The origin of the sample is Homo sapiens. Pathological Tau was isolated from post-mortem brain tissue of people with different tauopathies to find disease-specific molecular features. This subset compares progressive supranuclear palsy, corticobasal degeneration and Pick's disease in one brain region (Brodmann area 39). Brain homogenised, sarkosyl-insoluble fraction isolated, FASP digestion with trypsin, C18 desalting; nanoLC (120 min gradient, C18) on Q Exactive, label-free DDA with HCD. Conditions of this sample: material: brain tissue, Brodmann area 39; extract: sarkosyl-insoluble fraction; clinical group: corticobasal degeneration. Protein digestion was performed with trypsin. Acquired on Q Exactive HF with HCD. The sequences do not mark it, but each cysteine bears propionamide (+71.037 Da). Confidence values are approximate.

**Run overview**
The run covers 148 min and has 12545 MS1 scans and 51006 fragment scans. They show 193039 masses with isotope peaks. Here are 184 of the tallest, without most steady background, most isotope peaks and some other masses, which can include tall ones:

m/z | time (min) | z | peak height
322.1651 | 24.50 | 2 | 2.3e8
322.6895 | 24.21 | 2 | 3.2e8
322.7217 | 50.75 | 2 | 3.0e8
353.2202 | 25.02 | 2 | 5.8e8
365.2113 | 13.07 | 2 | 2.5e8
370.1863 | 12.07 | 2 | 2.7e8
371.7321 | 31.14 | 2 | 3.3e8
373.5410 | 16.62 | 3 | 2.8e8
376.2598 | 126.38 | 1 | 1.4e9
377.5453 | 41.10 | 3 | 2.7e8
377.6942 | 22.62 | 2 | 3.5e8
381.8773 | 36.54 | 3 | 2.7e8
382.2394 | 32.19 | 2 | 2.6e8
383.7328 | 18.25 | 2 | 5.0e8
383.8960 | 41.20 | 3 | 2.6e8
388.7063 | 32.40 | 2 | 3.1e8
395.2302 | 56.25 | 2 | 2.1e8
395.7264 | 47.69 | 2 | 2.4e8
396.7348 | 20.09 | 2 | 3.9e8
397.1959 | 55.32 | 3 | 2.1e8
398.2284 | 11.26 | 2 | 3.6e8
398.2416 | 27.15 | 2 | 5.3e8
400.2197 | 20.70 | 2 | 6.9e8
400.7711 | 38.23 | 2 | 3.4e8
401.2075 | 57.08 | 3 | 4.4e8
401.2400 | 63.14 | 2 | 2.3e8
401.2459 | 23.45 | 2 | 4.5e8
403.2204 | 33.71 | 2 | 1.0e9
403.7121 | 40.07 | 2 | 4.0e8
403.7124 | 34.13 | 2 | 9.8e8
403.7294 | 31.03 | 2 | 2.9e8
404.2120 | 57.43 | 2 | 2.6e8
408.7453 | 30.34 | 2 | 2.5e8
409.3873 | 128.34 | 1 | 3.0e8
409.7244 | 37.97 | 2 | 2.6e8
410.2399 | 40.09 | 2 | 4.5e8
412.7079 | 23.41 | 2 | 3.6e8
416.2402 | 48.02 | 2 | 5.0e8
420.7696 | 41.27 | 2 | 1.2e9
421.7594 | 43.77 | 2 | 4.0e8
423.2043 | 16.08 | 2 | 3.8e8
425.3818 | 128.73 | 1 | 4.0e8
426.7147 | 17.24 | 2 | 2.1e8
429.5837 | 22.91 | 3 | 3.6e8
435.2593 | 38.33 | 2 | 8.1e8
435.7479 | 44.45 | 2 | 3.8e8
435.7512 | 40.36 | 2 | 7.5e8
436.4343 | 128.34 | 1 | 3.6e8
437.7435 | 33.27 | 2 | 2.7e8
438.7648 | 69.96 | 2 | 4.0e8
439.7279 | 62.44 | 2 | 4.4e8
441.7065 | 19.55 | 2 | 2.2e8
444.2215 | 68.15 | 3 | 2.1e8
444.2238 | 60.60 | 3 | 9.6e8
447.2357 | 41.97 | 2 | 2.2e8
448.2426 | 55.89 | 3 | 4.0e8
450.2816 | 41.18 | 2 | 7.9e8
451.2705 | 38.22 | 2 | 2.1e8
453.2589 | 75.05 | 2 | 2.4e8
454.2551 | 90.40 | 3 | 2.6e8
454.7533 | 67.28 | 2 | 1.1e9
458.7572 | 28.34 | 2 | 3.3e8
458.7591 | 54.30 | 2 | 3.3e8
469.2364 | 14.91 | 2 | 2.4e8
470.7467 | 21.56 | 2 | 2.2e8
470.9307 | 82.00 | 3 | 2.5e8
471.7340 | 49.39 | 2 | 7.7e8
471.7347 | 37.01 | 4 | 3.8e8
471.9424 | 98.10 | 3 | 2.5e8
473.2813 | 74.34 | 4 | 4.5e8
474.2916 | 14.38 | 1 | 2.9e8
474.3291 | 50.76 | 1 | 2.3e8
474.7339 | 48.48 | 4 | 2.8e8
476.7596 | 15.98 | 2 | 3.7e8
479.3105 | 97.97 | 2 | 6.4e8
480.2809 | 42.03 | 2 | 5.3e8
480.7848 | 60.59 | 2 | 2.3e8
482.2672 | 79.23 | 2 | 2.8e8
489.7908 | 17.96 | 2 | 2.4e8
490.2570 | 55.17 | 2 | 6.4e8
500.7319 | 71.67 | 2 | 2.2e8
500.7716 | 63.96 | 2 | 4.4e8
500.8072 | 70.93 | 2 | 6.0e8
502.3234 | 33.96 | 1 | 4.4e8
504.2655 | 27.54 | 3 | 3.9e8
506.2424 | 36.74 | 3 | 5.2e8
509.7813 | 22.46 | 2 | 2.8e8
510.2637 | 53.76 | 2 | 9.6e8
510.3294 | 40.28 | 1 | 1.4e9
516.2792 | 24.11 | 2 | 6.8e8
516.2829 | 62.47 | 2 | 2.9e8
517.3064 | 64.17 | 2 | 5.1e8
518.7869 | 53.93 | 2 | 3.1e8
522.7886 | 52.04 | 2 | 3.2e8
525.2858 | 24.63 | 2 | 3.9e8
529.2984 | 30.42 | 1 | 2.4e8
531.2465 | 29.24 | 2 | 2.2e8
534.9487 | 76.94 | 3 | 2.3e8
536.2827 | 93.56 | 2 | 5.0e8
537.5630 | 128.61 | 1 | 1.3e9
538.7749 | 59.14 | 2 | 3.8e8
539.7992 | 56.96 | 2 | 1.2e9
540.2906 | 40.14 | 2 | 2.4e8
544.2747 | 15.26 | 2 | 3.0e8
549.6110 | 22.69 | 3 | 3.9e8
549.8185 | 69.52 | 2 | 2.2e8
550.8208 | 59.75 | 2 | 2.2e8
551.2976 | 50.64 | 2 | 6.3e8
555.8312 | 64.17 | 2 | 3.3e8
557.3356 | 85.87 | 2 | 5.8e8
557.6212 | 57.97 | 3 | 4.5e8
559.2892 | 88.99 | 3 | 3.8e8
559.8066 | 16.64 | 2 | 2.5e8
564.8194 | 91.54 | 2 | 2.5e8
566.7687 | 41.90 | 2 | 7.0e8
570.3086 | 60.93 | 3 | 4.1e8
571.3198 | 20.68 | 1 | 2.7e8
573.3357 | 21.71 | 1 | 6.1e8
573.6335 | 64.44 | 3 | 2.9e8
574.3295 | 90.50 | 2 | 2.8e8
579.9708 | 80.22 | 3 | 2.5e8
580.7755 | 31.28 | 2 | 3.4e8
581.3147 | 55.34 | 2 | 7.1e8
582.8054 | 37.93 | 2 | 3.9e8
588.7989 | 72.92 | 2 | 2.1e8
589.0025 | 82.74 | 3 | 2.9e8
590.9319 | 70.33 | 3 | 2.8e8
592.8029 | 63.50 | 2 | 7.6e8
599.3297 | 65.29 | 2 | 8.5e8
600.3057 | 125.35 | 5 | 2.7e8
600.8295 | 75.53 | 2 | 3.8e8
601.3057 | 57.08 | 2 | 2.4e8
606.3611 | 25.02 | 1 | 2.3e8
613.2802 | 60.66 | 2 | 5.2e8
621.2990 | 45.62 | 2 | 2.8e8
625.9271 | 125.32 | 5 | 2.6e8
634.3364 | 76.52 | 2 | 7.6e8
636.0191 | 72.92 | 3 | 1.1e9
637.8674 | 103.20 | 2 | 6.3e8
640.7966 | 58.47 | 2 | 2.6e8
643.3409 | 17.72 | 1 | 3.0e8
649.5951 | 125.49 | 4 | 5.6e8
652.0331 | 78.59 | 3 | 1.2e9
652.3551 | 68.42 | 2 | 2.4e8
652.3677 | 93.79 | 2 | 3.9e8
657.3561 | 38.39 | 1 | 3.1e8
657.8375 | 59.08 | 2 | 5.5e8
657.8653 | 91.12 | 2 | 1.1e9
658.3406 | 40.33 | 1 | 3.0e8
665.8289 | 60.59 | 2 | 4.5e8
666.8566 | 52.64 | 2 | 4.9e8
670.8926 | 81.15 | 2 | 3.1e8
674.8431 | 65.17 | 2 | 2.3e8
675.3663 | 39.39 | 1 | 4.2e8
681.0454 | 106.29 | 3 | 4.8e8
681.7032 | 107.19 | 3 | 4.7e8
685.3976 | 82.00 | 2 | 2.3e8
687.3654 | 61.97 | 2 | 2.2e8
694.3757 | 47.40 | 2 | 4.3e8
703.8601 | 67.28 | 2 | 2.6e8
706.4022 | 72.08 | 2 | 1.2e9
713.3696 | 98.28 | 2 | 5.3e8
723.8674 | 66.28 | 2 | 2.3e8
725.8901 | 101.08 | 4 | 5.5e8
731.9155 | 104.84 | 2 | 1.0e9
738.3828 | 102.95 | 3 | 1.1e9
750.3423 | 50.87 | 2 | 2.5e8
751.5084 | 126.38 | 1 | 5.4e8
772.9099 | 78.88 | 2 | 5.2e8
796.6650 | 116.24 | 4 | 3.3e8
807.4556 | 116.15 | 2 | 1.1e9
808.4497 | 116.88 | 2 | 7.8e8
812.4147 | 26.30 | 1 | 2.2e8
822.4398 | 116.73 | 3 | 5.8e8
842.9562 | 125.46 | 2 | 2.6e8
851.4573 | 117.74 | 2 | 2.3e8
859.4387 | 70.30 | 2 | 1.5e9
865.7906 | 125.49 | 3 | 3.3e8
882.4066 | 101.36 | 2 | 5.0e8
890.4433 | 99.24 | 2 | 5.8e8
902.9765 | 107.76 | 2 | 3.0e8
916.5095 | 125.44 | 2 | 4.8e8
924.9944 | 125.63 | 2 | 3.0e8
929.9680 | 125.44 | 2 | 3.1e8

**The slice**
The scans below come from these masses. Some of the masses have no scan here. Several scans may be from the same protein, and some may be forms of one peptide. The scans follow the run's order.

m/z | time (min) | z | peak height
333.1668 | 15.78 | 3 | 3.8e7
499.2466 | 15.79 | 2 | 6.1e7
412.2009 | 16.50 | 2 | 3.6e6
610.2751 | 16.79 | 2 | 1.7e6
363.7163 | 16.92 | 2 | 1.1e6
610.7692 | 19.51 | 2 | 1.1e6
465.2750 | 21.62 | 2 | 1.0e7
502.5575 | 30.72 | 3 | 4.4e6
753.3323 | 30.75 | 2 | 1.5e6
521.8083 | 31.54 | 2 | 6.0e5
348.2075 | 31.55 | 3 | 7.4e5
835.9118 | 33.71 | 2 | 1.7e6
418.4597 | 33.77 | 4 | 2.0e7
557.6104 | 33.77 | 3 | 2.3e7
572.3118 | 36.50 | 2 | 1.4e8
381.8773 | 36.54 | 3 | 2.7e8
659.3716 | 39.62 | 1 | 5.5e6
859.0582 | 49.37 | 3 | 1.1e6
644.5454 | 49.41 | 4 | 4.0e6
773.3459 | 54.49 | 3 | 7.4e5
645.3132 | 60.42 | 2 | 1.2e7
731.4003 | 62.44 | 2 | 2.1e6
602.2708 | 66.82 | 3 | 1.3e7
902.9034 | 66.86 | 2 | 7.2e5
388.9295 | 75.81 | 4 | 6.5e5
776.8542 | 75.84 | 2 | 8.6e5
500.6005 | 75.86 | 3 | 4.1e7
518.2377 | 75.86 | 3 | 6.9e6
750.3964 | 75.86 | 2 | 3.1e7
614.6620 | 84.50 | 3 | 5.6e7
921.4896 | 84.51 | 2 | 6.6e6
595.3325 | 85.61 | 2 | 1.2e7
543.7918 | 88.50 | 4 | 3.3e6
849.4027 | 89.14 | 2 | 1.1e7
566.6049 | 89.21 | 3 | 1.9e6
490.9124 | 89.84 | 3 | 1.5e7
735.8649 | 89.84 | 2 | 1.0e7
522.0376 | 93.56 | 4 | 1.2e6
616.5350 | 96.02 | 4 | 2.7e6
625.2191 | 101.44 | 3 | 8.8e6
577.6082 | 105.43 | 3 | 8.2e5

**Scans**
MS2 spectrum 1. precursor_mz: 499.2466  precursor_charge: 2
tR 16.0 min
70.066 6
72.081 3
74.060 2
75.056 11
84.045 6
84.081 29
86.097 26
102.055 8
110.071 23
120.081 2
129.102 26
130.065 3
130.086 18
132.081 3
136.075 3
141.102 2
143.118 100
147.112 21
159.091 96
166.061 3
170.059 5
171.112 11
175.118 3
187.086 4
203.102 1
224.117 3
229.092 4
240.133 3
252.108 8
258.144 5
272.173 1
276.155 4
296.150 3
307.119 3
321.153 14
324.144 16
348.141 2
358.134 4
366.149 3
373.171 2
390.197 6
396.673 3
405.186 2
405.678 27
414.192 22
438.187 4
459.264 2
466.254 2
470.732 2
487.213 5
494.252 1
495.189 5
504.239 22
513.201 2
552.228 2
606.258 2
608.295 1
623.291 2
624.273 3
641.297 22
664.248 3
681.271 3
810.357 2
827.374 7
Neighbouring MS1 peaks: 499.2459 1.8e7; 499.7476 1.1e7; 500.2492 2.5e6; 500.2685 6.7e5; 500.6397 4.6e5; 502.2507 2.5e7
First choice: GIWHNNEK, probability 99%
Protein: Creatine kinase U-type, mitochondrial (CKMT1A, P12532)
Fragment annotation:
m/z 84.045: immonium E-H2O
m/z 84.081: immonium K-NH3
m/z 86.097: immonium L/I
m/z 102.055: immonium E
m/z 110.071: immonium H
m/z 129.102: y1-H2O+
m/z 130.086: y1-NH3+
m/z 143.118: a2+
m/z 147.112: y1+
m/z 159.091: immonium W
m/z 171.112: b2+
m/z 229.092: int NN
m/z 252.108: int HN
m/z 258.144: y2-H2O+
m/z 276.155: y2+
m/z 296.150: int WH-CO
m/z 321.153: y5++
m/z 324.144: int WH
m/z 358.134: int NNE
m/z 366.149: int HNN
m/z 373.171: y3-NH3+
m/z 390.197: y3+
m/z 405.186: y6-H2O++
m/z 405.678: y6-NH3++
m/z 414.192: y6++
m/z 438.187: int WHN
m/z 466.254: a4+
m/z 470.732: y7++
m/z 487.213: y4-NH3+
m/z 494.252: b4+
m/z 495.189: int HNNE
m/z 504.239: y4+
m/z 552.228: int WHNN
m/z 608.295: b5+
m/z 623.291: y5-H2O+
m/z 624.273: y5-NH3+
m/z 641.297: y5+
m/z 810.357: y6-NH3+
m/z 827.374: y6+

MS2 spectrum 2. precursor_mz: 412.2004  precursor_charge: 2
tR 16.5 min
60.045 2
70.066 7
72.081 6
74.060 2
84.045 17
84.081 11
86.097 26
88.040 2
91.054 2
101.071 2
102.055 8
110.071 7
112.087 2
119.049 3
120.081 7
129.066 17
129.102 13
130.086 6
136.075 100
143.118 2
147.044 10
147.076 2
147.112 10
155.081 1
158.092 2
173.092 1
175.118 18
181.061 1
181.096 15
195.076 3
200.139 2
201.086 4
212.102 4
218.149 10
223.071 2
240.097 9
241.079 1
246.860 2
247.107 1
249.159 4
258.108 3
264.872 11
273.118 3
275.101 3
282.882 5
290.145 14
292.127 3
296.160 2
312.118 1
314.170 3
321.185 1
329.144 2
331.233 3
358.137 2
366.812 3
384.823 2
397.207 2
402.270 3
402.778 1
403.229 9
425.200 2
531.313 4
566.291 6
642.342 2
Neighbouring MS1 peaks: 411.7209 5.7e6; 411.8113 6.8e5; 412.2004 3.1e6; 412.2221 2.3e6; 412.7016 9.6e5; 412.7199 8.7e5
First choice: YQEQGAK, probability 90%
Protein: Protein unc-80 homolog (UNC80, Q8N2C7)
Fragment annotation:
m/z 84.045: immonium E-H2O
m/z 84.081: immonium K-NH3
m/z 101.071: immonium Q
m/z 102.055: immonium E
m/z 129.102: y1-H2O+
m/z 130.086: y1-NH3+
m/z 136.075: immonium Y
m/z 147.112: y1+
m/z 200.139: y2-H2O+
m/z 218.149: y2+
m/z 275.101: b2-NH3+
m/z 292.127: b2+
m/z 403.229: y4+

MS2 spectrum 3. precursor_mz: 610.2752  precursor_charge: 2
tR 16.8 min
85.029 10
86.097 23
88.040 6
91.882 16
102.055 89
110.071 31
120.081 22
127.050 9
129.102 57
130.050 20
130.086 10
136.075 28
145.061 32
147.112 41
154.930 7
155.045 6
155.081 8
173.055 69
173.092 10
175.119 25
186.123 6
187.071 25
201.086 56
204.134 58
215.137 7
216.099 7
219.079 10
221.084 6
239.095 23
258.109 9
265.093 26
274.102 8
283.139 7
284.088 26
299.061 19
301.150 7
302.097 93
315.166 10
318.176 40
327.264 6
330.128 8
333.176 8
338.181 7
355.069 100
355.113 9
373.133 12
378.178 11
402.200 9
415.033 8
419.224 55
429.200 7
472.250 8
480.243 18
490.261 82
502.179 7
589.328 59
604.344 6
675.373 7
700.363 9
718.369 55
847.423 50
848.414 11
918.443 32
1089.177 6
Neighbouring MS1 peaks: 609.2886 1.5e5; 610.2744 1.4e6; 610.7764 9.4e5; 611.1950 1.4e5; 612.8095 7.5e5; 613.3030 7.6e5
First choice: DGEAEEVATNGK, probability 99%
Protein: Protein-arginine deiminase type-2 (PADI2, Q9Y2J8)
Fragment annotation:
m/z 88.040: a1+
m/z 102.055: immonium E
m/z 129.102: y1-H2O+
m/z 130.086: y1-NH3+
m/z 145.061: a2+
m/z 147.112: y1+
m/z 155.045: b2-H2O+
m/z 155.081: int AT-H2O
m/z 173.055: b2+
m/z 173.092: int AT
m/z 186.123: y2-H2O+
m/z 187.071: int GE
m/z 201.086: int EA
m/z 204.134: y2+
m/z 216.099: int TN
m/z 258.109: int GEA
m/z 274.102: a3+
m/z 284.088: b3-H2O+
m/z 301.150: y3-NH3+
m/z 302.097: b3+
m/z 318.176: y3+
m/z 330.128: int EAE
m/z 373.133: b4+
m/z 402.200: y4-NH3+
m/z 419.224: y4+
m/z 429.200: int AEEV
m/z 472.250: y5-H2O+
m/z 490.261: y5+
m/z 502.179: b5+
m/z 589.328: y6+
m/z 700.363: y7-H2O+
m/z 718.369: y7+
m/z 918.443: y9+

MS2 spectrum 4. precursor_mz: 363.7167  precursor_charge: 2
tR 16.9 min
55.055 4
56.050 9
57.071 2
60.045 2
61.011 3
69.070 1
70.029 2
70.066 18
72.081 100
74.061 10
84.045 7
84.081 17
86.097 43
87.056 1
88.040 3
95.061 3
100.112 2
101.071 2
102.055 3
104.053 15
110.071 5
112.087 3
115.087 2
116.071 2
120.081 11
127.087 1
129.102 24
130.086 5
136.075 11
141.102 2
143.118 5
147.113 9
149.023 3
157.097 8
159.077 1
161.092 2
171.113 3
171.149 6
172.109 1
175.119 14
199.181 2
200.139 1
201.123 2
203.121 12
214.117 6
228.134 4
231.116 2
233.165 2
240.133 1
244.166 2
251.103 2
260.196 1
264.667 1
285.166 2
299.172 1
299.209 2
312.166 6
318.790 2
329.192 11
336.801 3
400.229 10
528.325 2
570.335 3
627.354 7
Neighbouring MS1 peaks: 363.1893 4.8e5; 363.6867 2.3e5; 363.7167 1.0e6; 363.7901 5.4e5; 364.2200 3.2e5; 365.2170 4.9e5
First choice: VGGLAPGR, probability 98%
Protein: Glial fibrillary acidic protein (GFAP, P14136)
Fragment annotation:
m/z 70.066: immonium P
m/z 72.081: immonium V
m/z 86.097: immonium L/I
m/z 112.087: immonium R-NH3
m/z 129.102: a2+
m/z 143.118: int GL-CO
m/z 157.097: b2+
m/z 171.113: int GL
m/z 175.119: y1+
m/z 214.117: b3+
m/z 228.134: int GGL
m/z 299.172: int GGLA
m/z 312.166: y3-NH3+
m/z 329.192: y3+
m/z 400.229: y4+
m/z 570.335: y6+
m/z 627.354: y7+

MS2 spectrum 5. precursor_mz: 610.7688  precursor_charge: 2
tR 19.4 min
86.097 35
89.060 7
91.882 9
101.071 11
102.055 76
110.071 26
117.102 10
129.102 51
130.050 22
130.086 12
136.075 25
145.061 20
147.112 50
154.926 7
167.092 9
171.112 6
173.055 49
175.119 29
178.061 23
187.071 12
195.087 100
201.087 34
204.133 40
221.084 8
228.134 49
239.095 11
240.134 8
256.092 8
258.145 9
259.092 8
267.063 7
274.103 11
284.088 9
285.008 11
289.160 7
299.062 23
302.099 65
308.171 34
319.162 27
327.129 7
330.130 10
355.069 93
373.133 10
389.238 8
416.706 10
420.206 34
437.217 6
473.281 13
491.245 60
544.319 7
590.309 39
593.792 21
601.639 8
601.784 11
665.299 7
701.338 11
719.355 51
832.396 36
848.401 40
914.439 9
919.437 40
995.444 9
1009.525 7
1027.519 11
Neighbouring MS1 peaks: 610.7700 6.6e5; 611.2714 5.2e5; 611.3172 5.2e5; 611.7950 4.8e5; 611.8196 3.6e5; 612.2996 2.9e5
Against scan 3, this peptide measures about 0.99 Da heavier. Recurring here: that scan's b2+, b3+, b4+, y1+ and y2+. Moved by the same mass: scan 3's y3+ to 319.162, y4+ to 420.206, y5+ to 491.245, y6+ to 590.309, y7+ to 719.355.
First choice: DGEAEEVATN[Deamidated]GK, probability 99%
Protein: Protein-arginine deiminase type-2 (PADI2, Q9Y2J8)
Fragment annotation:
m/z 102.055: immonium E
m/z 129.102: y1-H2O+
m/z 130.086: y1-NH3+
m/z 145.061: a2+
m/z 147.112: y1+
m/z 173.055: b2+
m/z 204.133: y2+
m/z 274.103: a3+
m/z 284.088: b3-H2O+
m/z 302.099: b3+
m/z 319.162: y3+
m/z 330.130: int EAE
m/z 373.133: b4+
m/z 420.206: y4+
m/z 491.245: y5+
m/z 590.309: y6+
m/z 701.338: y7-H2O+
m/z 719.355: y7+
m/z 848.401: y8+
m/z 919.437: y9+

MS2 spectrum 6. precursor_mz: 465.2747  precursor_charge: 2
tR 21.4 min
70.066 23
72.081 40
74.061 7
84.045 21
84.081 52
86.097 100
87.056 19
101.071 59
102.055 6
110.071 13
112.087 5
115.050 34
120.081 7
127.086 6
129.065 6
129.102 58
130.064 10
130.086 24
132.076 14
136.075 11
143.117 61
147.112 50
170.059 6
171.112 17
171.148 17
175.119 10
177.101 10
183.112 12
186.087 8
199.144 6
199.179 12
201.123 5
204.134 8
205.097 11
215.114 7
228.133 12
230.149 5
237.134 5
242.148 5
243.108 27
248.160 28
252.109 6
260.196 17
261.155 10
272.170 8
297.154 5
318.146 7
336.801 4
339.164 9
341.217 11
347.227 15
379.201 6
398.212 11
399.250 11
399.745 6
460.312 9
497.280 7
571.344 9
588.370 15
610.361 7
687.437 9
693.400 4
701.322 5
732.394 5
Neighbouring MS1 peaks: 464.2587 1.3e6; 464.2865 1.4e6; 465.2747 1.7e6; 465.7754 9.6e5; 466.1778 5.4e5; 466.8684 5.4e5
First choice: GGQVQIVTK, probability 99%
Protein: Microtubule-associated protein 2 (MAP2, P11137)
Fragment annotation:
m/z 72.081: immonium V
m/z 74.061: immonium T
m/z 84.045: immonium Q-NH3
m/z 84.081: immonium K-NH3
m/z 86.097: immonium L/I
m/z 87.056: a2+
m/z 101.071: immonium Q
m/z 115.050: b2+
m/z 129.102: y1-H2O+
m/z 130.086: y1-NH3+
m/z 147.112: y1+
m/z 215.114: a3+
m/z 230.149: y2-H2O+
m/z 243.108: b3+
m/z 248.160: y2+
m/z 341.217: int VQI
m/z 347.227: y3+
m/z 399.250: y7-H2O++
m/z 460.312: y4+
m/z 571.344: y5-NH3+
m/z 588.370: y5+
m/z 687.437: y6+

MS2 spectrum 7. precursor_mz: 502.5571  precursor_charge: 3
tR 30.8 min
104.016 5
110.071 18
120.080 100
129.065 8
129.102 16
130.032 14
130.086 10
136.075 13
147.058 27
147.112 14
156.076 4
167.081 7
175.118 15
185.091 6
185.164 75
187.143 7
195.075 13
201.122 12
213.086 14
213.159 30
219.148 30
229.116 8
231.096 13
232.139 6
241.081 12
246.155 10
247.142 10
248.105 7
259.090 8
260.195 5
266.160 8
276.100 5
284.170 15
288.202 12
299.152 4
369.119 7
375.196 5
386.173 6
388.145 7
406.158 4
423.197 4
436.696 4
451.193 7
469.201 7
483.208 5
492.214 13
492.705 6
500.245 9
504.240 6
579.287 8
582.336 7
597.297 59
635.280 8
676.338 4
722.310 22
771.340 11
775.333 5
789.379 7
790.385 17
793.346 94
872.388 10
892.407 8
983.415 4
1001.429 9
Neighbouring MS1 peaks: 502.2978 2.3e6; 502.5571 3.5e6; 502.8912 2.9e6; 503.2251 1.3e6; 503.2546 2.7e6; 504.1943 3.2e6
First choice: EEFVETCPSEHK, probability 99%
Protein: Microtubule-associated protein 2 (MAP2, P11137)
Fragment annotation:
m/z 110.071: immonium H
m/z 120.080: immonium F
m/z 129.102: y1-H2O+
m/z 130.086: y1-NH3+
m/z 147.112: y1+
m/z 231.096: a2+
m/z 241.081: b2-H2O+
m/z 259.090: b2+
m/z 266.160: y2-H2O+
m/z 284.170: y2+
m/z 299.152: y5++
m/z 386.173: y6++
m/z 388.145: b3-H2O+
m/z 406.158: b3+
m/z 436.696: y7++
m/z 451.193: int PSEH
m/z 492.214: y8-H2O++
m/z 492.705: y8-NH3++
m/z 500.245: y4+
m/z 579.287: y5-H2O+
m/z 597.297: y5+
m/z 771.340: y6+
m/z 872.388: y7+
m/z 983.415: y8-H2O+
m/z 1001.429: y8+

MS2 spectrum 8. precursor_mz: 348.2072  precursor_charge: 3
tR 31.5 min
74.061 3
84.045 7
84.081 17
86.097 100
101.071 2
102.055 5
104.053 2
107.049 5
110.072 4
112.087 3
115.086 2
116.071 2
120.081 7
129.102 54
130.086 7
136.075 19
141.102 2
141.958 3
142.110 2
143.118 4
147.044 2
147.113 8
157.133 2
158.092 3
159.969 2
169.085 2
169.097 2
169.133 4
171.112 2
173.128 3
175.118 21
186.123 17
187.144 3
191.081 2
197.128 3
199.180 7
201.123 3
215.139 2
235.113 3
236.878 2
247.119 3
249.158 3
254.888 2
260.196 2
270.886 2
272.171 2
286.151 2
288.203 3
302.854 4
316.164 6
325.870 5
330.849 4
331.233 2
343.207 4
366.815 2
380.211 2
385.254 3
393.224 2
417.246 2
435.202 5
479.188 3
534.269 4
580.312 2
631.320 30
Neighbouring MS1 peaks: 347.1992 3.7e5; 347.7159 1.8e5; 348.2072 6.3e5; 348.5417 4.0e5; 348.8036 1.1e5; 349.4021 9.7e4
First choice: ILGKPVMER, probability 98%
Protein: Guanidinoacetate N-methyltransferase (GAMT, Q14353)
Fragment annotation:
m/z 84.045: immonium E-H2O
m/z 84.081: immonium K-NH3
m/z 86.097: immonium L/I
m/z 102.055: immonium E
m/z 104.053: immonium M
m/z 112.087: immonium R-NH3
m/z 143.118: int LG-CO
m/z 158.092: y1-NH3+
m/z 169.133: int PV-CO
m/z 171.112: int LG
m/z 175.118: y1+
m/z 186.123: int GK
m/z 197.128: int PV
m/z 199.180: a2+
m/z 286.151: y2-H2O+
m/z 316.164: y5++
m/z 380.211: y6++
m/z 435.202: y3+
m/z 534.269: y4+
m/z 631.320: y5+

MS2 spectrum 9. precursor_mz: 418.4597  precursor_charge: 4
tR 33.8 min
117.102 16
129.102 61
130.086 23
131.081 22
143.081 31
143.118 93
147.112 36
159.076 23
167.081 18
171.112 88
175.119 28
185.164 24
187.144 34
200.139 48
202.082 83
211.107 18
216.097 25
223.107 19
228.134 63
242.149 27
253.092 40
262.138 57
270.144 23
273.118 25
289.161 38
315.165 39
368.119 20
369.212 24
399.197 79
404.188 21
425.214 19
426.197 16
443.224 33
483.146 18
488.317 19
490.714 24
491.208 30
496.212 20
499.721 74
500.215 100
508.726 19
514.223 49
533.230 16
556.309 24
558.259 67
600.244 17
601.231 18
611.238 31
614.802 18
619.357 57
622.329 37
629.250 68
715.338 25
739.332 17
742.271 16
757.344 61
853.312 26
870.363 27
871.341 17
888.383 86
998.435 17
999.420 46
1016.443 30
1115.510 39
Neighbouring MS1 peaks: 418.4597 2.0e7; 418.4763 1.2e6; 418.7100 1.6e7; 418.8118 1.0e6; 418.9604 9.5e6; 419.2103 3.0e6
First choice: VAASNIVQMKDDHDK, probability 99%
Protein: Proteasome subunit beta type-2 (PSMB2, P49721)
Fragment annotation:
m/z 129.102: y1-H2O+
m/z 130.086: y1-NH3+
m/z 131.081: int AS-CO
m/z 143.081: int AA
m/z 143.118: a2+
m/z 147.112: y1+
m/z 159.076: int AS
m/z 171.112: b2+
m/z 200.139: int NI-CO
m/z 202.082: int SN
m/z 228.134: int NI
m/z 242.149: b3+
m/z 253.092: int DH
m/z 262.138: y2+
m/z 273.118: int ASN
m/z 315.165: int SNI
m/z 368.119: int DDH
m/z 399.197: y3+
m/z 425.214: b5-H2O+
m/z 426.197: b5-NH3+
m/z 443.224: b5+
m/z 483.146: int DDHD
m/z 496.212: y4-H2O+
m/z 499.721: y8-H2O++
m/z 500.215: y8-NH3++
m/z 508.726: y8++
m/z 514.223: y4+
m/z 556.309: b6+
m/z 558.259: y9++
m/z 611.238: y5-H2O+
m/z 614.802: y10++
m/z 629.250: y5+
m/z 715.338: y12++
m/z 739.332: y6-H2O+
m/z 757.344: y6+
m/z 888.383: y7+
m/z 998.435: y8-H2O+
m/z 999.420: y8-NH3+
m/z 1016.443: y8+
m/z 1115.510: y9+

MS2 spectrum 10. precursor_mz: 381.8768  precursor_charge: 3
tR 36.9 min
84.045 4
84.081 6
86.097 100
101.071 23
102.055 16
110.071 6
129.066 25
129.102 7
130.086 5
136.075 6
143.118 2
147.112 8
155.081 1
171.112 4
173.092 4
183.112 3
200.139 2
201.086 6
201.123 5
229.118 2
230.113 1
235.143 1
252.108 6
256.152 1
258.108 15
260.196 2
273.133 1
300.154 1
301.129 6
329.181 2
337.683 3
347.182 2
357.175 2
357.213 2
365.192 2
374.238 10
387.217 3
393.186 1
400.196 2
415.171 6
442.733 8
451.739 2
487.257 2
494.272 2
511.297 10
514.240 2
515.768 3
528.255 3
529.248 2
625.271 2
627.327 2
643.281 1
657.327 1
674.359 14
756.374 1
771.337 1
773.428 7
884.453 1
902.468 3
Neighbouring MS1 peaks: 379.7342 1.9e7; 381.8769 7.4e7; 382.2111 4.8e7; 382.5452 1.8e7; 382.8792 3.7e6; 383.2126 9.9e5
First choice: IGAEVYHNLK, probability 99%
Protein: Alpha-enolase (ENO1, P06733)
Fragment annotation:
m/z 84.045: immonium E-H2O
m/z 84.081: immonium K-NH3
m/z 86.097: immonium L/I
m/z 101.071: int GA-CO
m/z 102.055: immonium E
m/z 110.071: immonium H
m/z 129.066: int GA
m/z 129.102: y1-H2O+
m/z 130.086: y1-NH3+
m/z 136.075: immonium Y
m/z 143.118: a2+
m/z 147.112: y1+
m/z 171.112: b2+
m/z 173.092: int AE-CO
m/z 201.086: int AE
m/z 201.123: int EV-CO
m/z 229.118: int EV
m/z 252.108: int HN
m/z 256.152: y4++
m/z 258.108: int GAE
m/z 260.196: y2+
m/z 273.133: int YH-CO
m/z 300.154: int AEV
m/z 301.129: int YH
m/z 337.683: y5++
m/z 357.175: int GAEV
m/z 357.213: y3-NH3+
m/z 365.192: int HNL
m/z 374.238: y3+
m/z 387.217: y6++
m/z 400.196: int VYH
m/z 415.171: int YHN
m/z 442.733: y7-H2O++
m/z 451.739: y7++
m/z 487.257: y8++
m/z 494.272: y4-NH3+
m/z 511.297: y4+
m/z 514.240: int VYHN
m/z 515.768: y9++
m/z 528.255: int YHNL
m/z 657.327: y5-NH3+
m/z 674.359: y5+
m/z 773.428: y6+
m/z 884.453: y7-H2O+
m/z 902.468: y7+

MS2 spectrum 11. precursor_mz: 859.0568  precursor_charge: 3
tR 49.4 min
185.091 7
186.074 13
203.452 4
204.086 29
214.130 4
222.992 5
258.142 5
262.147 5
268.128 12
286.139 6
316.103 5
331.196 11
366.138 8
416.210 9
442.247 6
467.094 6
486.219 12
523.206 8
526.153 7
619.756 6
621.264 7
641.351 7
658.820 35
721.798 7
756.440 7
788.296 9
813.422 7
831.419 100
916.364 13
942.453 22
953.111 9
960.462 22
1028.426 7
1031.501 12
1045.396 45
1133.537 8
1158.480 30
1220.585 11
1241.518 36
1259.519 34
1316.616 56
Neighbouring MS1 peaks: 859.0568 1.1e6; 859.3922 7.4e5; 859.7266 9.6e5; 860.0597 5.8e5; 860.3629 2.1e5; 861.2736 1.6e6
First choice: MEFHDQQELTPSTAEPSDQKEK, probability 90%
Protein: Microtubule-associated protein 2 (MAP2, P11137)
Fragment annotation:
m/z 185.091: int PS
m/z 258.142: y2-H2O+
m/z 268.128: int TPS-H2O
m/z 286.139: int TPS
m/z 416.210: y7++
m/z 486.219: int PSTAE
m/z 523.206: b8++
m/z 621.264: b10-H2O++
m/z 658.820: y12++
m/z 788.296: b6+
m/z 813.422: y7-H2O+
m/z 831.419: y7+
m/z 916.364: b7+
m/z 942.453: y8-H2O+
m/z 960.462: y8+
m/z 1031.501: y9+
m/z 1045.396: b8+
m/z 1158.480: b9+
m/z 1241.518: b10-H2O+
m/z 1259.519: b10+
m/z 1316.616: y12+

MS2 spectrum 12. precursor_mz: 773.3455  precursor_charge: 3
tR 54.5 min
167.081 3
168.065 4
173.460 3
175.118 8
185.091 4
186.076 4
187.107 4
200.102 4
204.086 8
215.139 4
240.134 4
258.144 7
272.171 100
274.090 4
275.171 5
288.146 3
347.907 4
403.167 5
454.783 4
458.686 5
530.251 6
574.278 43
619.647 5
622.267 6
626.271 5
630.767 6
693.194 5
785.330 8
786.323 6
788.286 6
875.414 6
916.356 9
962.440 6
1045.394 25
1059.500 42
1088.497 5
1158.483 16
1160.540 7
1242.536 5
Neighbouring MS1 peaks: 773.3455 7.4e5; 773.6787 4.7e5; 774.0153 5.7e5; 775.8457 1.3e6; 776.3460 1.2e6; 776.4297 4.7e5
Against scan 11, this peptide measures about 257.13 Da lighter. Recurring here: scan 11's b7+, b8+ and b9+. Shifted by that mass, divided by the ion's charge: that scan's y7+ to 574.278 (y5+ here), y12+ to 1059.500 (y10+ here), y12++ to 530.251 (y10++ here).
First choice: MEFHDQQELTPSTAEPSDQK, probability 90%
Protein: Microtubule-associated protein 2 (MAP2, P11137)
Fragment annotation:
m/z 167.081: int PS-H2O
m/z 185.091: int PS
m/z 215.139: int LT
m/z 258.144: y2-NH3+
m/z 275.171: y2+
m/z 458.686: b7++
m/z 530.251: y10++
m/z 574.278: y5+
m/z 875.414: y8+
m/z 916.356: b7+
m/z 962.440: y9+
m/z 1045.394: b8+
m/z 1059.500: y10+
m/z 1158.483: b9+
m/z 1160.540: y11+

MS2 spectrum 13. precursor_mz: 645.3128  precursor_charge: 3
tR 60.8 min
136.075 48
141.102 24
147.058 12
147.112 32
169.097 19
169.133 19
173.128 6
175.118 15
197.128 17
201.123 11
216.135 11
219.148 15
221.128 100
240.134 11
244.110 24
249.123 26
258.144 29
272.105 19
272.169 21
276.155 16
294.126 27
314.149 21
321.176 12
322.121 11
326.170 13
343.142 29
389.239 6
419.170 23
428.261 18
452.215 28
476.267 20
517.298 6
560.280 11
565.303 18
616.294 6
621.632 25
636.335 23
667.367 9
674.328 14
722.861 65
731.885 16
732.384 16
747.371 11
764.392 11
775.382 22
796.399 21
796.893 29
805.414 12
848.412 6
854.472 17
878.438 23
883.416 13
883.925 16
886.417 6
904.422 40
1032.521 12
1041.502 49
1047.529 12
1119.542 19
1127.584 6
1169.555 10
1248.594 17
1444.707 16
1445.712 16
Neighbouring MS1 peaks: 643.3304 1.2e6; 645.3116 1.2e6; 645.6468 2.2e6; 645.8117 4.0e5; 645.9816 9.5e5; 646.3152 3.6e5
First choice: APCFPVESKEEEQIEK, probability 99%
Protein: Microtubule-associated protein 2 (MAP2, P11137)
Fragment annotation:
m/z 141.102: a2+
m/z 147.112: y1+
m/z 169.097: b2+
m/z 258.144: y2-H2O+
m/z 276.155: y2+
m/z 326.170: int PVE
m/z 343.142: b3+
m/z 389.239: y3+
m/z 517.298: y4+
m/z 560.280: y9++
m/z 616.294: y10-NH3++
m/z 621.632: y15+++
m/z 674.328: y11++
m/z 722.861: y12++
m/z 775.382: y6+
m/z 796.399: y13++
m/z 796.893: y13++ 13C
m/z 883.416: y14++
m/z 883.925: y14++ 13C
m/z 886.417: y7-H2O+
m/z 904.422: y7+
m/z 1032.521: y8+
m/z 1119.542: y9+
m/z 1248.594: y10+
m/z 1444.707: y12+
m/z 1445.712: y12+ 13C
Probable second peptide in the scan: TFYNQAIMSSK, 2+, precursor 645.31. Ions: b2+ 249.123, y3+ 321.176, y4+ 452.215, y5+ 565.303, y6+ 636.335, y7+ 764.392, y8+ 878.438, y9+ 1041.502

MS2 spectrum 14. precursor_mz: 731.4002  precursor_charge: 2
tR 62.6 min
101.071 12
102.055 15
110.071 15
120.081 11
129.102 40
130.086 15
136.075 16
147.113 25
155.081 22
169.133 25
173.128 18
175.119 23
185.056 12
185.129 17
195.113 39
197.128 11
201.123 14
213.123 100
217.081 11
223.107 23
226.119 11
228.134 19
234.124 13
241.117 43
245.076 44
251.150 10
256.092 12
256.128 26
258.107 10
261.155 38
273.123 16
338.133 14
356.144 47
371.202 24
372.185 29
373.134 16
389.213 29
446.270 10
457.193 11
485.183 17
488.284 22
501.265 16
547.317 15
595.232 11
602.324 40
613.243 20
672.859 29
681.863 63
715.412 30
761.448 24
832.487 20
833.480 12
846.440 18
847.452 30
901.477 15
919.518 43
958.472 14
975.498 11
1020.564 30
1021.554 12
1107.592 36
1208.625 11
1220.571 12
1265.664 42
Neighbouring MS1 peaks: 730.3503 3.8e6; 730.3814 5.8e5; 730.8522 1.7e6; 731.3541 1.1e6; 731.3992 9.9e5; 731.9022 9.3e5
First choice: VPGTSTSATLTGLTR, probability 99%
Protein: Fibronectin (FN1, P02751)
Fragment annotation:
m/z 169.133: a2+
m/z 175.119: y1+
m/z 197.128: b2+
m/z 256.128: int PGT
m/z 446.270: y4+
m/z 547.317: y5+
m/z 672.859: y14-H2O++
m/z 681.863: y14++
m/z 761.448: y7+
m/z 832.487: y8+
m/z 919.518: y9+
m/z 1020.564: y10+
m/z 1107.592: y11+
m/z 1265.664: y13+

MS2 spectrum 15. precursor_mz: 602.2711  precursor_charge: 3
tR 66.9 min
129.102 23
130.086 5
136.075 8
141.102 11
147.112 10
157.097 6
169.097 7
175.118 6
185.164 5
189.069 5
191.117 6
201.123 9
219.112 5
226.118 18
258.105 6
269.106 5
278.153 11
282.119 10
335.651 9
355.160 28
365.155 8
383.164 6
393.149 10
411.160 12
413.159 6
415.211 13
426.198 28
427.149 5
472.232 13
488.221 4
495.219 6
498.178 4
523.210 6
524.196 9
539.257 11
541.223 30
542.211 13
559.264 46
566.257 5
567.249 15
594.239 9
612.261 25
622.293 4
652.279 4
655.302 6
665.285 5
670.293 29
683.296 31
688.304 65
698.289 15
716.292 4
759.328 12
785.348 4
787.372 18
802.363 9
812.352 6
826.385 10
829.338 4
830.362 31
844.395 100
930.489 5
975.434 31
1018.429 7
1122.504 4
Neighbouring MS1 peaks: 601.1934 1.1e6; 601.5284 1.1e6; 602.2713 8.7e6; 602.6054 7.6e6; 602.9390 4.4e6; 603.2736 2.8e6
First choice: APQEADAFMGVESGHMK, probability 98%
Protein: Microtubule-associated protein 2 (MAP2, P11137)
Fragment annotation:
m/z 129.102: y1-H2O+
m/z 130.086: y1-NH3+
m/z 141.102: a2+
m/z 147.112: y1+
m/z 157.097: int GV
m/z 169.097: b2+
m/z 189.069: int MG
m/z 191.117: int AF-CO
m/z 219.112: int AF
m/z 226.118: int PQ
m/z 258.105: int QE
m/z 269.106: int HM
m/z 278.153: y2+
m/z 282.119: int SGH
m/z 335.651: y6-H2O++
m/z 355.160: int PQE
m/z 411.160: int ESGH
m/z 413.159: int SGHM
m/z 415.211: y3+
m/z 426.198: b4+
m/z 472.232: y4+
m/z 488.221: y9++
m/z 541.223: int PQEAD
m/z 559.264: y5+
m/z 612.261: b6+
m/z 655.302: a7+
m/z 665.285: b7-H2O+
m/z 670.293: y6-H2O+
m/z 683.296: b7+
m/z 688.304: y6+
m/z 787.372: y7+
m/z 812.352: b8-H2O+
m/z 826.385: y8-H2O+
m/z 830.362: b8+
m/z 844.395: y8+
m/z 975.434: y9+
m/z 1018.429: b10+
m/z 1122.504: y10+

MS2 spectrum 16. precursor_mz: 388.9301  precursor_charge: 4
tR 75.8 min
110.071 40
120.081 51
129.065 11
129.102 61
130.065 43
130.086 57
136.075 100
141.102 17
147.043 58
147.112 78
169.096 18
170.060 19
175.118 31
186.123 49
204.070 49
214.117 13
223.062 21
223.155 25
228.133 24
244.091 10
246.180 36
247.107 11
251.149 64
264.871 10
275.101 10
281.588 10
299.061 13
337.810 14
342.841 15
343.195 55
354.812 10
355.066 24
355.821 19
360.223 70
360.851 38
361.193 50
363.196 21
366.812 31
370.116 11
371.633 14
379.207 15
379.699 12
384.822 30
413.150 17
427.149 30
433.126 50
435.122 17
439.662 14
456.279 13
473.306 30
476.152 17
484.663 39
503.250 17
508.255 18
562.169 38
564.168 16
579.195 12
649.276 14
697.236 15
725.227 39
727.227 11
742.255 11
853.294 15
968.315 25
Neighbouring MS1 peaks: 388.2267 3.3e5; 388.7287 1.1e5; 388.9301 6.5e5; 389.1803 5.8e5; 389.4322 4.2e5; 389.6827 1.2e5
First choice: HLQEYQDLLNVK with an iron(III) ion in place of three protons (+52.911 Da) (unlocalised), probability 90%
Protein: Glial fibrillary acidic protein (GFAP, P14136)
Fragment annotation:
m/z 110.071: immonium H
m/z 129.102: y1-H2O+
m/z 130.086: y1-NH3+
m/z 136.075: immonium Y
m/z 147.112: y1+
m/z 223.155: a2+
m/z 246.180: y2+
m/z 251.149: b2+
m/z 343.195: y3-NH3+
m/z 360.223: y3+
m/z 361.193: b3-H2O+
m/z 379.207: b3+
m/z 456.279: y4-NH3+
m/z 473.306: y4+

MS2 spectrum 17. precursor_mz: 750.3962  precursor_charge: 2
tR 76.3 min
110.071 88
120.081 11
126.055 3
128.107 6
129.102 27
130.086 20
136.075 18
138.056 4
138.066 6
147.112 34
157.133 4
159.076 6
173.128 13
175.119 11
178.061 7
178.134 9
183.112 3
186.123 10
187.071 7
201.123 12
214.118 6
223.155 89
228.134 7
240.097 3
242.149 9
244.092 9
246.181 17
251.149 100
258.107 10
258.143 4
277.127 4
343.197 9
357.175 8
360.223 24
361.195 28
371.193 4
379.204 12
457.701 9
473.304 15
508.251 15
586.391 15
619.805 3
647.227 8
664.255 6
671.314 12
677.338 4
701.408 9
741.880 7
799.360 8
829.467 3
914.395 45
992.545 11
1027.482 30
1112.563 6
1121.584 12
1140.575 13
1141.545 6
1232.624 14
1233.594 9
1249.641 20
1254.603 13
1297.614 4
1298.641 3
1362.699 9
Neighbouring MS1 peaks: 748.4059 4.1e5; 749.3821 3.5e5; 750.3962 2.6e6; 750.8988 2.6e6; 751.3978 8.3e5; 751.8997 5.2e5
Against scan 16, the neutral mass is about 52.91 Da lighter. The peaks in common include that scan's b2+, b3+, y1+, y2+, y3+ and y4+.
First choice: HLQEYQDLLNVK, probability 99%
Protein: Glial fibrillary acidic protein (GFAP, P14136)
Fragment annotation:
m/z 110.071: immonium H
m/z 129.102: y1-H2O+
m/z 130.086: y1-NH3+
m/z 136.075: immonium Y
m/z 147.112: y1+
m/z 186.123: int NV-CO
m/z 214.118: int NV
m/z 223.155: a2+
m/z 228.134: int LN
m/z 240.097: int QE-H2O
m/z 242.149: int LQ
m/z 244.092: int QD
m/z 246.181: y2+
m/z 251.149: b2+
m/z 258.107: int QE
m/z 343.197: y3-NH3+
m/z 357.175: int QDL
m/z 360.223: y3+
m/z 361.195: b3-H2O+
m/z 371.193: int LQE
m/z 379.204: b3+
m/z 457.701: b7++
m/z 473.304: y4+
m/z 508.251: b4+
m/z 586.391: y5+
m/z 671.314: b5+
m/z 677.338: b11++
m/z 701.408: y6+
m/z 741.880: p-NH3++
m/z 799.360: b6+
m/z 829.467: y7+
m/z 914.395: b7+
m/z 992.545: y8+
m/z 1027.482: b8+
m/z 1112.563: a9+
m/z 1121.584: y9+
m/z 1140.575: b9+
m/z 1232.624: y10-NH3+
m/z 1249.641: y10+
m/z 1254.603: b10+
m/z 1362.699: y11+

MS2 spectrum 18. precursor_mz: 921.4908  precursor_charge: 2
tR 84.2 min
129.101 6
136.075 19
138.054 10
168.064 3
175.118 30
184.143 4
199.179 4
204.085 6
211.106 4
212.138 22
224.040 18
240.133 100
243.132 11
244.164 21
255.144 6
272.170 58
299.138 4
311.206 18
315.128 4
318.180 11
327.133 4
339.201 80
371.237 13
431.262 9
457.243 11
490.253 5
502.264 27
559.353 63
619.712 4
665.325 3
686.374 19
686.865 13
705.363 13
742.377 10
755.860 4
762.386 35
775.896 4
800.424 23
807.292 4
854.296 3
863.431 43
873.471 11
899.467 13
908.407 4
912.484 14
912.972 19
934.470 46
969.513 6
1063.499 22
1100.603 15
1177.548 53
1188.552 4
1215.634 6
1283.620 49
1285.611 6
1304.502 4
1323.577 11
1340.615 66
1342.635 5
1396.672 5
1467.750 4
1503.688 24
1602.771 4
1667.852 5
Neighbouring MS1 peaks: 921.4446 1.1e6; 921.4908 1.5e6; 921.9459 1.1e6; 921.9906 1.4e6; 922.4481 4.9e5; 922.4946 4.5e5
First choice: LEVERDNLAQDLATVR, probability 99%
Protein: Glial fibrillary acidic protein (GFAP, P14136)
Fragment annotation:
m/z 175.118: y1+
m/z 243.132: b2+
m/z 315.128: int AQD
m/z 559.353: y5+
m/z 686.374: y12++
m/z 742.377: b6+
m/z 775.896: b14-H2O++
m/z 800.424: y14++
m/z 873.471: y8+
m/z 912.484: p-H2O++
m/z 912.972: p-NH3++
m/z 969.513: b8+
m/z 1100.603: y10+
m/z 1215.634: y11+
m/z 1283.620: b11+
m/z 1467.750: b13+
m/z 1667.852: b15+

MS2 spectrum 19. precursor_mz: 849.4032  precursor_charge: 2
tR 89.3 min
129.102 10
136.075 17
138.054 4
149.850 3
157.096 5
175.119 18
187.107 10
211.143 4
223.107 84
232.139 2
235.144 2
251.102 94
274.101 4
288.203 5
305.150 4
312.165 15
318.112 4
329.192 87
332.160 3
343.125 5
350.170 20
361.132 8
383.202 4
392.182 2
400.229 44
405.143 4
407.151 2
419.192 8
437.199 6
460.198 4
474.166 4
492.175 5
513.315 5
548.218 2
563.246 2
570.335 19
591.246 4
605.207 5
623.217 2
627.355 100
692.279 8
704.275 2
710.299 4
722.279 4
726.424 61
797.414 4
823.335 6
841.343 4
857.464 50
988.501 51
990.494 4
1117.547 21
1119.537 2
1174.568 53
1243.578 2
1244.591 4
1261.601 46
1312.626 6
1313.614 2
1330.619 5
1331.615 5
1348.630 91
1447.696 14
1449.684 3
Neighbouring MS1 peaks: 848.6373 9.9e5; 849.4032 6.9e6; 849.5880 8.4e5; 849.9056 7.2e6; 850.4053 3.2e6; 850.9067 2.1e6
Against scan 4, this peptide measures about 971.37 Da heavier. Shared peaks include that scan's y1+, y3+, y4+, y6+ and y7+.
First choice: SYVSSGEMMVGGLAPGR, probability 99%
Protein: Glial fibrillary acidic protein (GFAP, P14136)
Fragment annotation:
m/z 129.102: int VG-CO
m/z 136.075: immonium Y
m/z 157.096: int VG
m/z 175.119: y1+
m/z 187.107: int VS
m/z 223.107: a2+
m/z 232.139: y2+
m/z 251.102: b2+
m/z 274.101: int SGE
m/z 312.165: y3-NH3+
m/z 318.112: int GEM
m/z 329.192: y3+
m/z 332.160: b3-H2O+
m/z 350.170: b3+
m/z 361.132: int SSGE
m/z 383.202: y4-NH3+
m/z 400.229: y4+
m/z 405.143: int SGEM
m/z 419.192: b4-H2O+
m/z 437.199: b4+
m/z 513.315: y5+
m/z 563.246: b6-H2O+
m/z 570.335: y6+
m/z 627.355: y7+
m/z 710.299: b7+
m/z 726.424: y8+
m/z 841.343: b8+
m/z 857.464: y9+
m/z 988.501: y10+
m/z 1117.547: y11+
m/z 1174.568: y12+
m/z 1243.578: y13-H2O+
m/z 1261.601: y13+
m/z 1330.619: y14-H2O+
m/z 1331.615: y14-NH3+
m/z 1348.630: y14+
m/z 1447.696: y15+

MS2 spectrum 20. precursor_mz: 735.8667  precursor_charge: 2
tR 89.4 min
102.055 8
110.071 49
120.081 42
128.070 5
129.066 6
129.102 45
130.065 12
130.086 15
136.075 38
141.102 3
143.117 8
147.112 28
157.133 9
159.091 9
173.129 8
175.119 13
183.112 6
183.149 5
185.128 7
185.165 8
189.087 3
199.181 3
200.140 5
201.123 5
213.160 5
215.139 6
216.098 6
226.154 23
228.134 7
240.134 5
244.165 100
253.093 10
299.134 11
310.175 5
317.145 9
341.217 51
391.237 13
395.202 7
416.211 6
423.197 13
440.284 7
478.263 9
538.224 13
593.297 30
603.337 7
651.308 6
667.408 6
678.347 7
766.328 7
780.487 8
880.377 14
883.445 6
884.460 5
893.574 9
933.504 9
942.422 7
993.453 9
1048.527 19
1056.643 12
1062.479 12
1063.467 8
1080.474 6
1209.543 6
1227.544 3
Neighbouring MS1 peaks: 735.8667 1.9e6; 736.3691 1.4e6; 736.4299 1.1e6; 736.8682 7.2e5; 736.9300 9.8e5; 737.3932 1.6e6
First choice: N[Deamidated]GIHDLDNISFPK, probability 99%
Protein: Proteasome subunit beta type-2 (PSMB2, P49721)
Fragment annotation:
m/z 110.071: immonium H
m/z 120.081: immonium F
m/z 129.102: y1-H2O+
m/z 130.086: y1-NH3+
m/z 147.112: y1+
m/z 173.129: int IS-CO
m/z 183.112: int IS-H2O
m/z 200.140: int NI-CO
m/z 201.123: int IS
m/z 226.154: y2-H2O+
m/z 228.134: int NI
m/z 244.165: y2+
m/z 253.093: int HD
m/z 391.237: y3+
m/z 395.202: a4+
m/z 423.197: b4+
m/z 478.263: y4+
m/z 538.224: b5+
m/z 593.297: y10++
m/z 651.308: b6+
m/z 678.347: y12++
m/z 766.328: b7+
m/z 880.377: b8+
m/z 933.504: y8+
m/z 993.453: b9+
m/z 1048.527: y9+
m/z 1062.479: b10-H2O+
m/z 1063.467: b10-NH3+
m/z 1209.543: b11-H2O+
m/z 1227.544: b11+

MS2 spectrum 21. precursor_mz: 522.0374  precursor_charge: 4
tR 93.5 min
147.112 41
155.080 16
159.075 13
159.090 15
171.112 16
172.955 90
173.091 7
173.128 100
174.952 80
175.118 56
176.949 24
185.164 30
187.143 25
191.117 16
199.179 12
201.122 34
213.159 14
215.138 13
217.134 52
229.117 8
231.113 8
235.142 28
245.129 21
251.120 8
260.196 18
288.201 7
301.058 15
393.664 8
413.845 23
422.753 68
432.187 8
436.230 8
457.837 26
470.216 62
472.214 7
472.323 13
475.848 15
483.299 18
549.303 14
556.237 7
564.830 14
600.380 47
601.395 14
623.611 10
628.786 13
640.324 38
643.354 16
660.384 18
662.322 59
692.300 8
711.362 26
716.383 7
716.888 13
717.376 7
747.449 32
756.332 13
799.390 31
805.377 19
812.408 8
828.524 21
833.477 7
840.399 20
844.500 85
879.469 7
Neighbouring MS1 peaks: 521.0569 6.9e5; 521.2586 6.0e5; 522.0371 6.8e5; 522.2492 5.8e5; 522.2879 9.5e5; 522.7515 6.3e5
First choice: EAMRIGAEVYHNLKNVIK, probability 90%
Protein: Alpha-enolase (ENO1, P06733)
Fragment annotation:
m/z 147.112: y1+
m/z 173.091: a2+
m/z 260.196: y2+
m/z 470.216: b4-H2O+
m/z 483.299: y8++
m/z 564.830: y9++
m/z 601.395: y5+
m/z 640.324: b6-H2O+
m/z 711.362: b7-H2O+
m/z 828.524: y7+
m/z 840.399: b8-H2O+

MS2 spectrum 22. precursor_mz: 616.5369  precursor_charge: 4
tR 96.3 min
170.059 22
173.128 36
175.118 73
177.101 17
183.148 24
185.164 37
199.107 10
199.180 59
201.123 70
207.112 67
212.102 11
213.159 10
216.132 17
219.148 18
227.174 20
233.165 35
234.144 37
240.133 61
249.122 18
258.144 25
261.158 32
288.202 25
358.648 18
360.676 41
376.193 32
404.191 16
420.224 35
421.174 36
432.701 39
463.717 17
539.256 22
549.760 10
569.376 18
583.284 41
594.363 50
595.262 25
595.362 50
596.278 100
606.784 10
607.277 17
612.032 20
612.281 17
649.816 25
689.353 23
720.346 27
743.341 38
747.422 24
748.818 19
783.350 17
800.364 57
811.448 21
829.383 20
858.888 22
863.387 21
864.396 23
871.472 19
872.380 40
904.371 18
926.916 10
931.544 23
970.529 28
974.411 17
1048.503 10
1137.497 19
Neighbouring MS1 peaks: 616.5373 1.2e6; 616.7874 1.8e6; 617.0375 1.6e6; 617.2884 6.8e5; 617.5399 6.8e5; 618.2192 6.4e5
First choice: unidentified

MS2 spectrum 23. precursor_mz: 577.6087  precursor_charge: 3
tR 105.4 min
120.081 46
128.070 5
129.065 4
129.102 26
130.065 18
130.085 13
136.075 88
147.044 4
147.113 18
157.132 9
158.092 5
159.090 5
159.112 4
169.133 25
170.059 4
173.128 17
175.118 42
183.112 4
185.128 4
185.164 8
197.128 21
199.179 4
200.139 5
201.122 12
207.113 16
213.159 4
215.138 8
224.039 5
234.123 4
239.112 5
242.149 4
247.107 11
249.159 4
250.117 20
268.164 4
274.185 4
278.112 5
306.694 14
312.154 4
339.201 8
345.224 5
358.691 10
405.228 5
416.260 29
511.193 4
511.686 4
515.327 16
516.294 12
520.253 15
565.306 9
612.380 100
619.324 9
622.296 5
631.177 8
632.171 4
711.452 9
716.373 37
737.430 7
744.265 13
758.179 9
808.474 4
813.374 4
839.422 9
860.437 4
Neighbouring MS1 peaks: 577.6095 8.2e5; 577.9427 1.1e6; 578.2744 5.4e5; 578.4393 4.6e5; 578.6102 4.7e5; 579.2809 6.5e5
First choice: NYLEGIYNVPVAAVR with an iron(III) ion in place of three protons (+52.911 Da) (unlocalised), probability 90%
Protein: Large ribosomal subunit protein uL23m (MRPL23, Q16540)
Fragment annotation:
m/z 136.075: immonium Y
m/z 158.092: y1-NH3+
m/z 169.133: int VP-CO
m/z 175.118: y1+
m/z 197.128: int VP
m/z 242.149: int VAA
m/z 250.117: a2+
m/z 268.164: int PVA
m/z 274.185: y2+
m/z 278.112: b2+
m/z 306.694: y6++
m/z 339.201: int PVAA
m/z 345.224: y3+
m/z 416.260: y4+
m/z 515.327: y5+
m/z 612.380: y6+
m/z 711.452: y7+

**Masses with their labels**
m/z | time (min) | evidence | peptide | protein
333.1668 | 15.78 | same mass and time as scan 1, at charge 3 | GIWHNNEK | CKMT1A
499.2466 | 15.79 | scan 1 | GIWHNNEK | CKMT1A
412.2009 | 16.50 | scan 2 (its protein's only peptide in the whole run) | YQEQGAK | UNC80 (rests on one peptide)
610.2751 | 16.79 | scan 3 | DGEAEEVATNGK | PADI2
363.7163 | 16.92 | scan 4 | VGGLAPGR | GFAP
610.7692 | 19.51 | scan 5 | DGEAEEVATN[Deamidated]GK | PADI2
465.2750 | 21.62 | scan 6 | GGQVQIVTK | MAP2
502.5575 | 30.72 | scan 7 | EEFVETCPSEHK | MAP2
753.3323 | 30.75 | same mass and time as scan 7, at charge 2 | EEFVETCPSEHK | MAP2
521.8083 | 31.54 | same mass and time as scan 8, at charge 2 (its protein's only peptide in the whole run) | ILGKPVMER | GAMT (rests on one peptide)
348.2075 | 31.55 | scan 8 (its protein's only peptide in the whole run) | ILGKPVMER | GAMT (rests on one peptide)
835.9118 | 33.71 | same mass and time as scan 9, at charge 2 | VAASNIVQMKDDHDK | PSMB2
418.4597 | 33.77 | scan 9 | VAASNIVQMKDDHDK | PSMB2
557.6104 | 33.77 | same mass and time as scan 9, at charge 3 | VAASNIVQMKDDHDK | PSMB2
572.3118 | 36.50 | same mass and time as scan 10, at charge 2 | IGAEVYHNLK | ENO1
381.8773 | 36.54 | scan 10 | IGAEVYHNLK | ENO1
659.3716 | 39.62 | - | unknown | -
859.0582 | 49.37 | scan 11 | MEFHDQQELTPSTAEPSDQKEK | MAP2
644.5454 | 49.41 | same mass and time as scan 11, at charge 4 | MEFHDQQELTPSTAEPSDQKEK | MAP2
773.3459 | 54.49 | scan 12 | MEFHDQQELTPSTAEPSDQK | MAP2
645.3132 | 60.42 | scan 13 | APCFPVESKEEEQIEK | MAP2
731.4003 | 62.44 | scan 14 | VPGTSTSATLTGLTR | FN1
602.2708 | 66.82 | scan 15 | APQEADAFMGVESGHMK | MAP2
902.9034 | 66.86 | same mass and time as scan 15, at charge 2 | APQEADAFMGVESGHMK | MAP2
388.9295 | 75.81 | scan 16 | HLQEYQDLLNVK + an iron(III) ion in place of three protons (+52.911 Da) (site open) | GFAP
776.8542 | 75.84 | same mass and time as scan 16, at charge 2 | HLQEYQDLLNVK with an iron(III) ion in place of three protons (+52.911 Da) (unlocalised) | GFAP
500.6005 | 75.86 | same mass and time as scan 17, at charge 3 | HLQEYQDLLNVK | GFAP
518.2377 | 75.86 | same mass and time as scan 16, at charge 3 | HLQEYQDLLNVK with an iron(III) ion in place of three protons (+52.911 Da); the site is not settled | GFAP
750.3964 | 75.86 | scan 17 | HLQEYQDLLNVK | GFAP
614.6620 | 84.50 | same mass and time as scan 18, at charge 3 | LEVERDNLAQDLATVR | GFAP
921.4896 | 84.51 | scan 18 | LEVERDNLAQDLATVR | GFAP
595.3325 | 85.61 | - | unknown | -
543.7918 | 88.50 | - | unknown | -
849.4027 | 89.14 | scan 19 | SYVSSGEMMVGGLAPGR | GFAP
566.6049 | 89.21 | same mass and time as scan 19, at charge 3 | SYVSSGEMMVGGLAPGR | GFAP
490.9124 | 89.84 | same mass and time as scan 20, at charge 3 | N[Deamidated]GIHDLDNISFPK | PSMB2
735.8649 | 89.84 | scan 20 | N[Deamidated]GIHDLDNISFPK | PSMB2
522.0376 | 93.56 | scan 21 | EAMRIGAEVYHNLKNVIK | ENO1
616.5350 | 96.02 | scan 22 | unknown | -
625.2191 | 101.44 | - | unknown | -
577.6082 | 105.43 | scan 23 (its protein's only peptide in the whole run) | NYLEGIYNVPVAAVR + an iron(III) ion in place of three protons (+52.911 Da) (site open) | MRPL23 (rests on one peptide)

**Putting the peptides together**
- Scans 4, 16, 17, 18 and 19: 4 peptides of Glial fibrillary acidic protein (GFAP, P14136). These scans cover residues 13-29, 137-152 and 345-356 of its 432 residues.
- Scans 6, 7, 11, 12, 13 and 15: 6 peptides of Microtubule-associated protein 2 (MAP2, P11137). These scans cover residues 159-180, 756-771, 1084-1100, 1267-1278 and 1689-1697 of its 1827 residues.
- Scans 9 and 20: 2 peptides of Proteasome subunit beta type-2 (PSMB2, P49721). These scans cover residues 20-34 and 186-198 of its 201 residues.
- Scans 10 and 21: 2 peptides of Alpha-enolase (ENO1, P06733). These scans cover residues 180-197 of its 434 residues.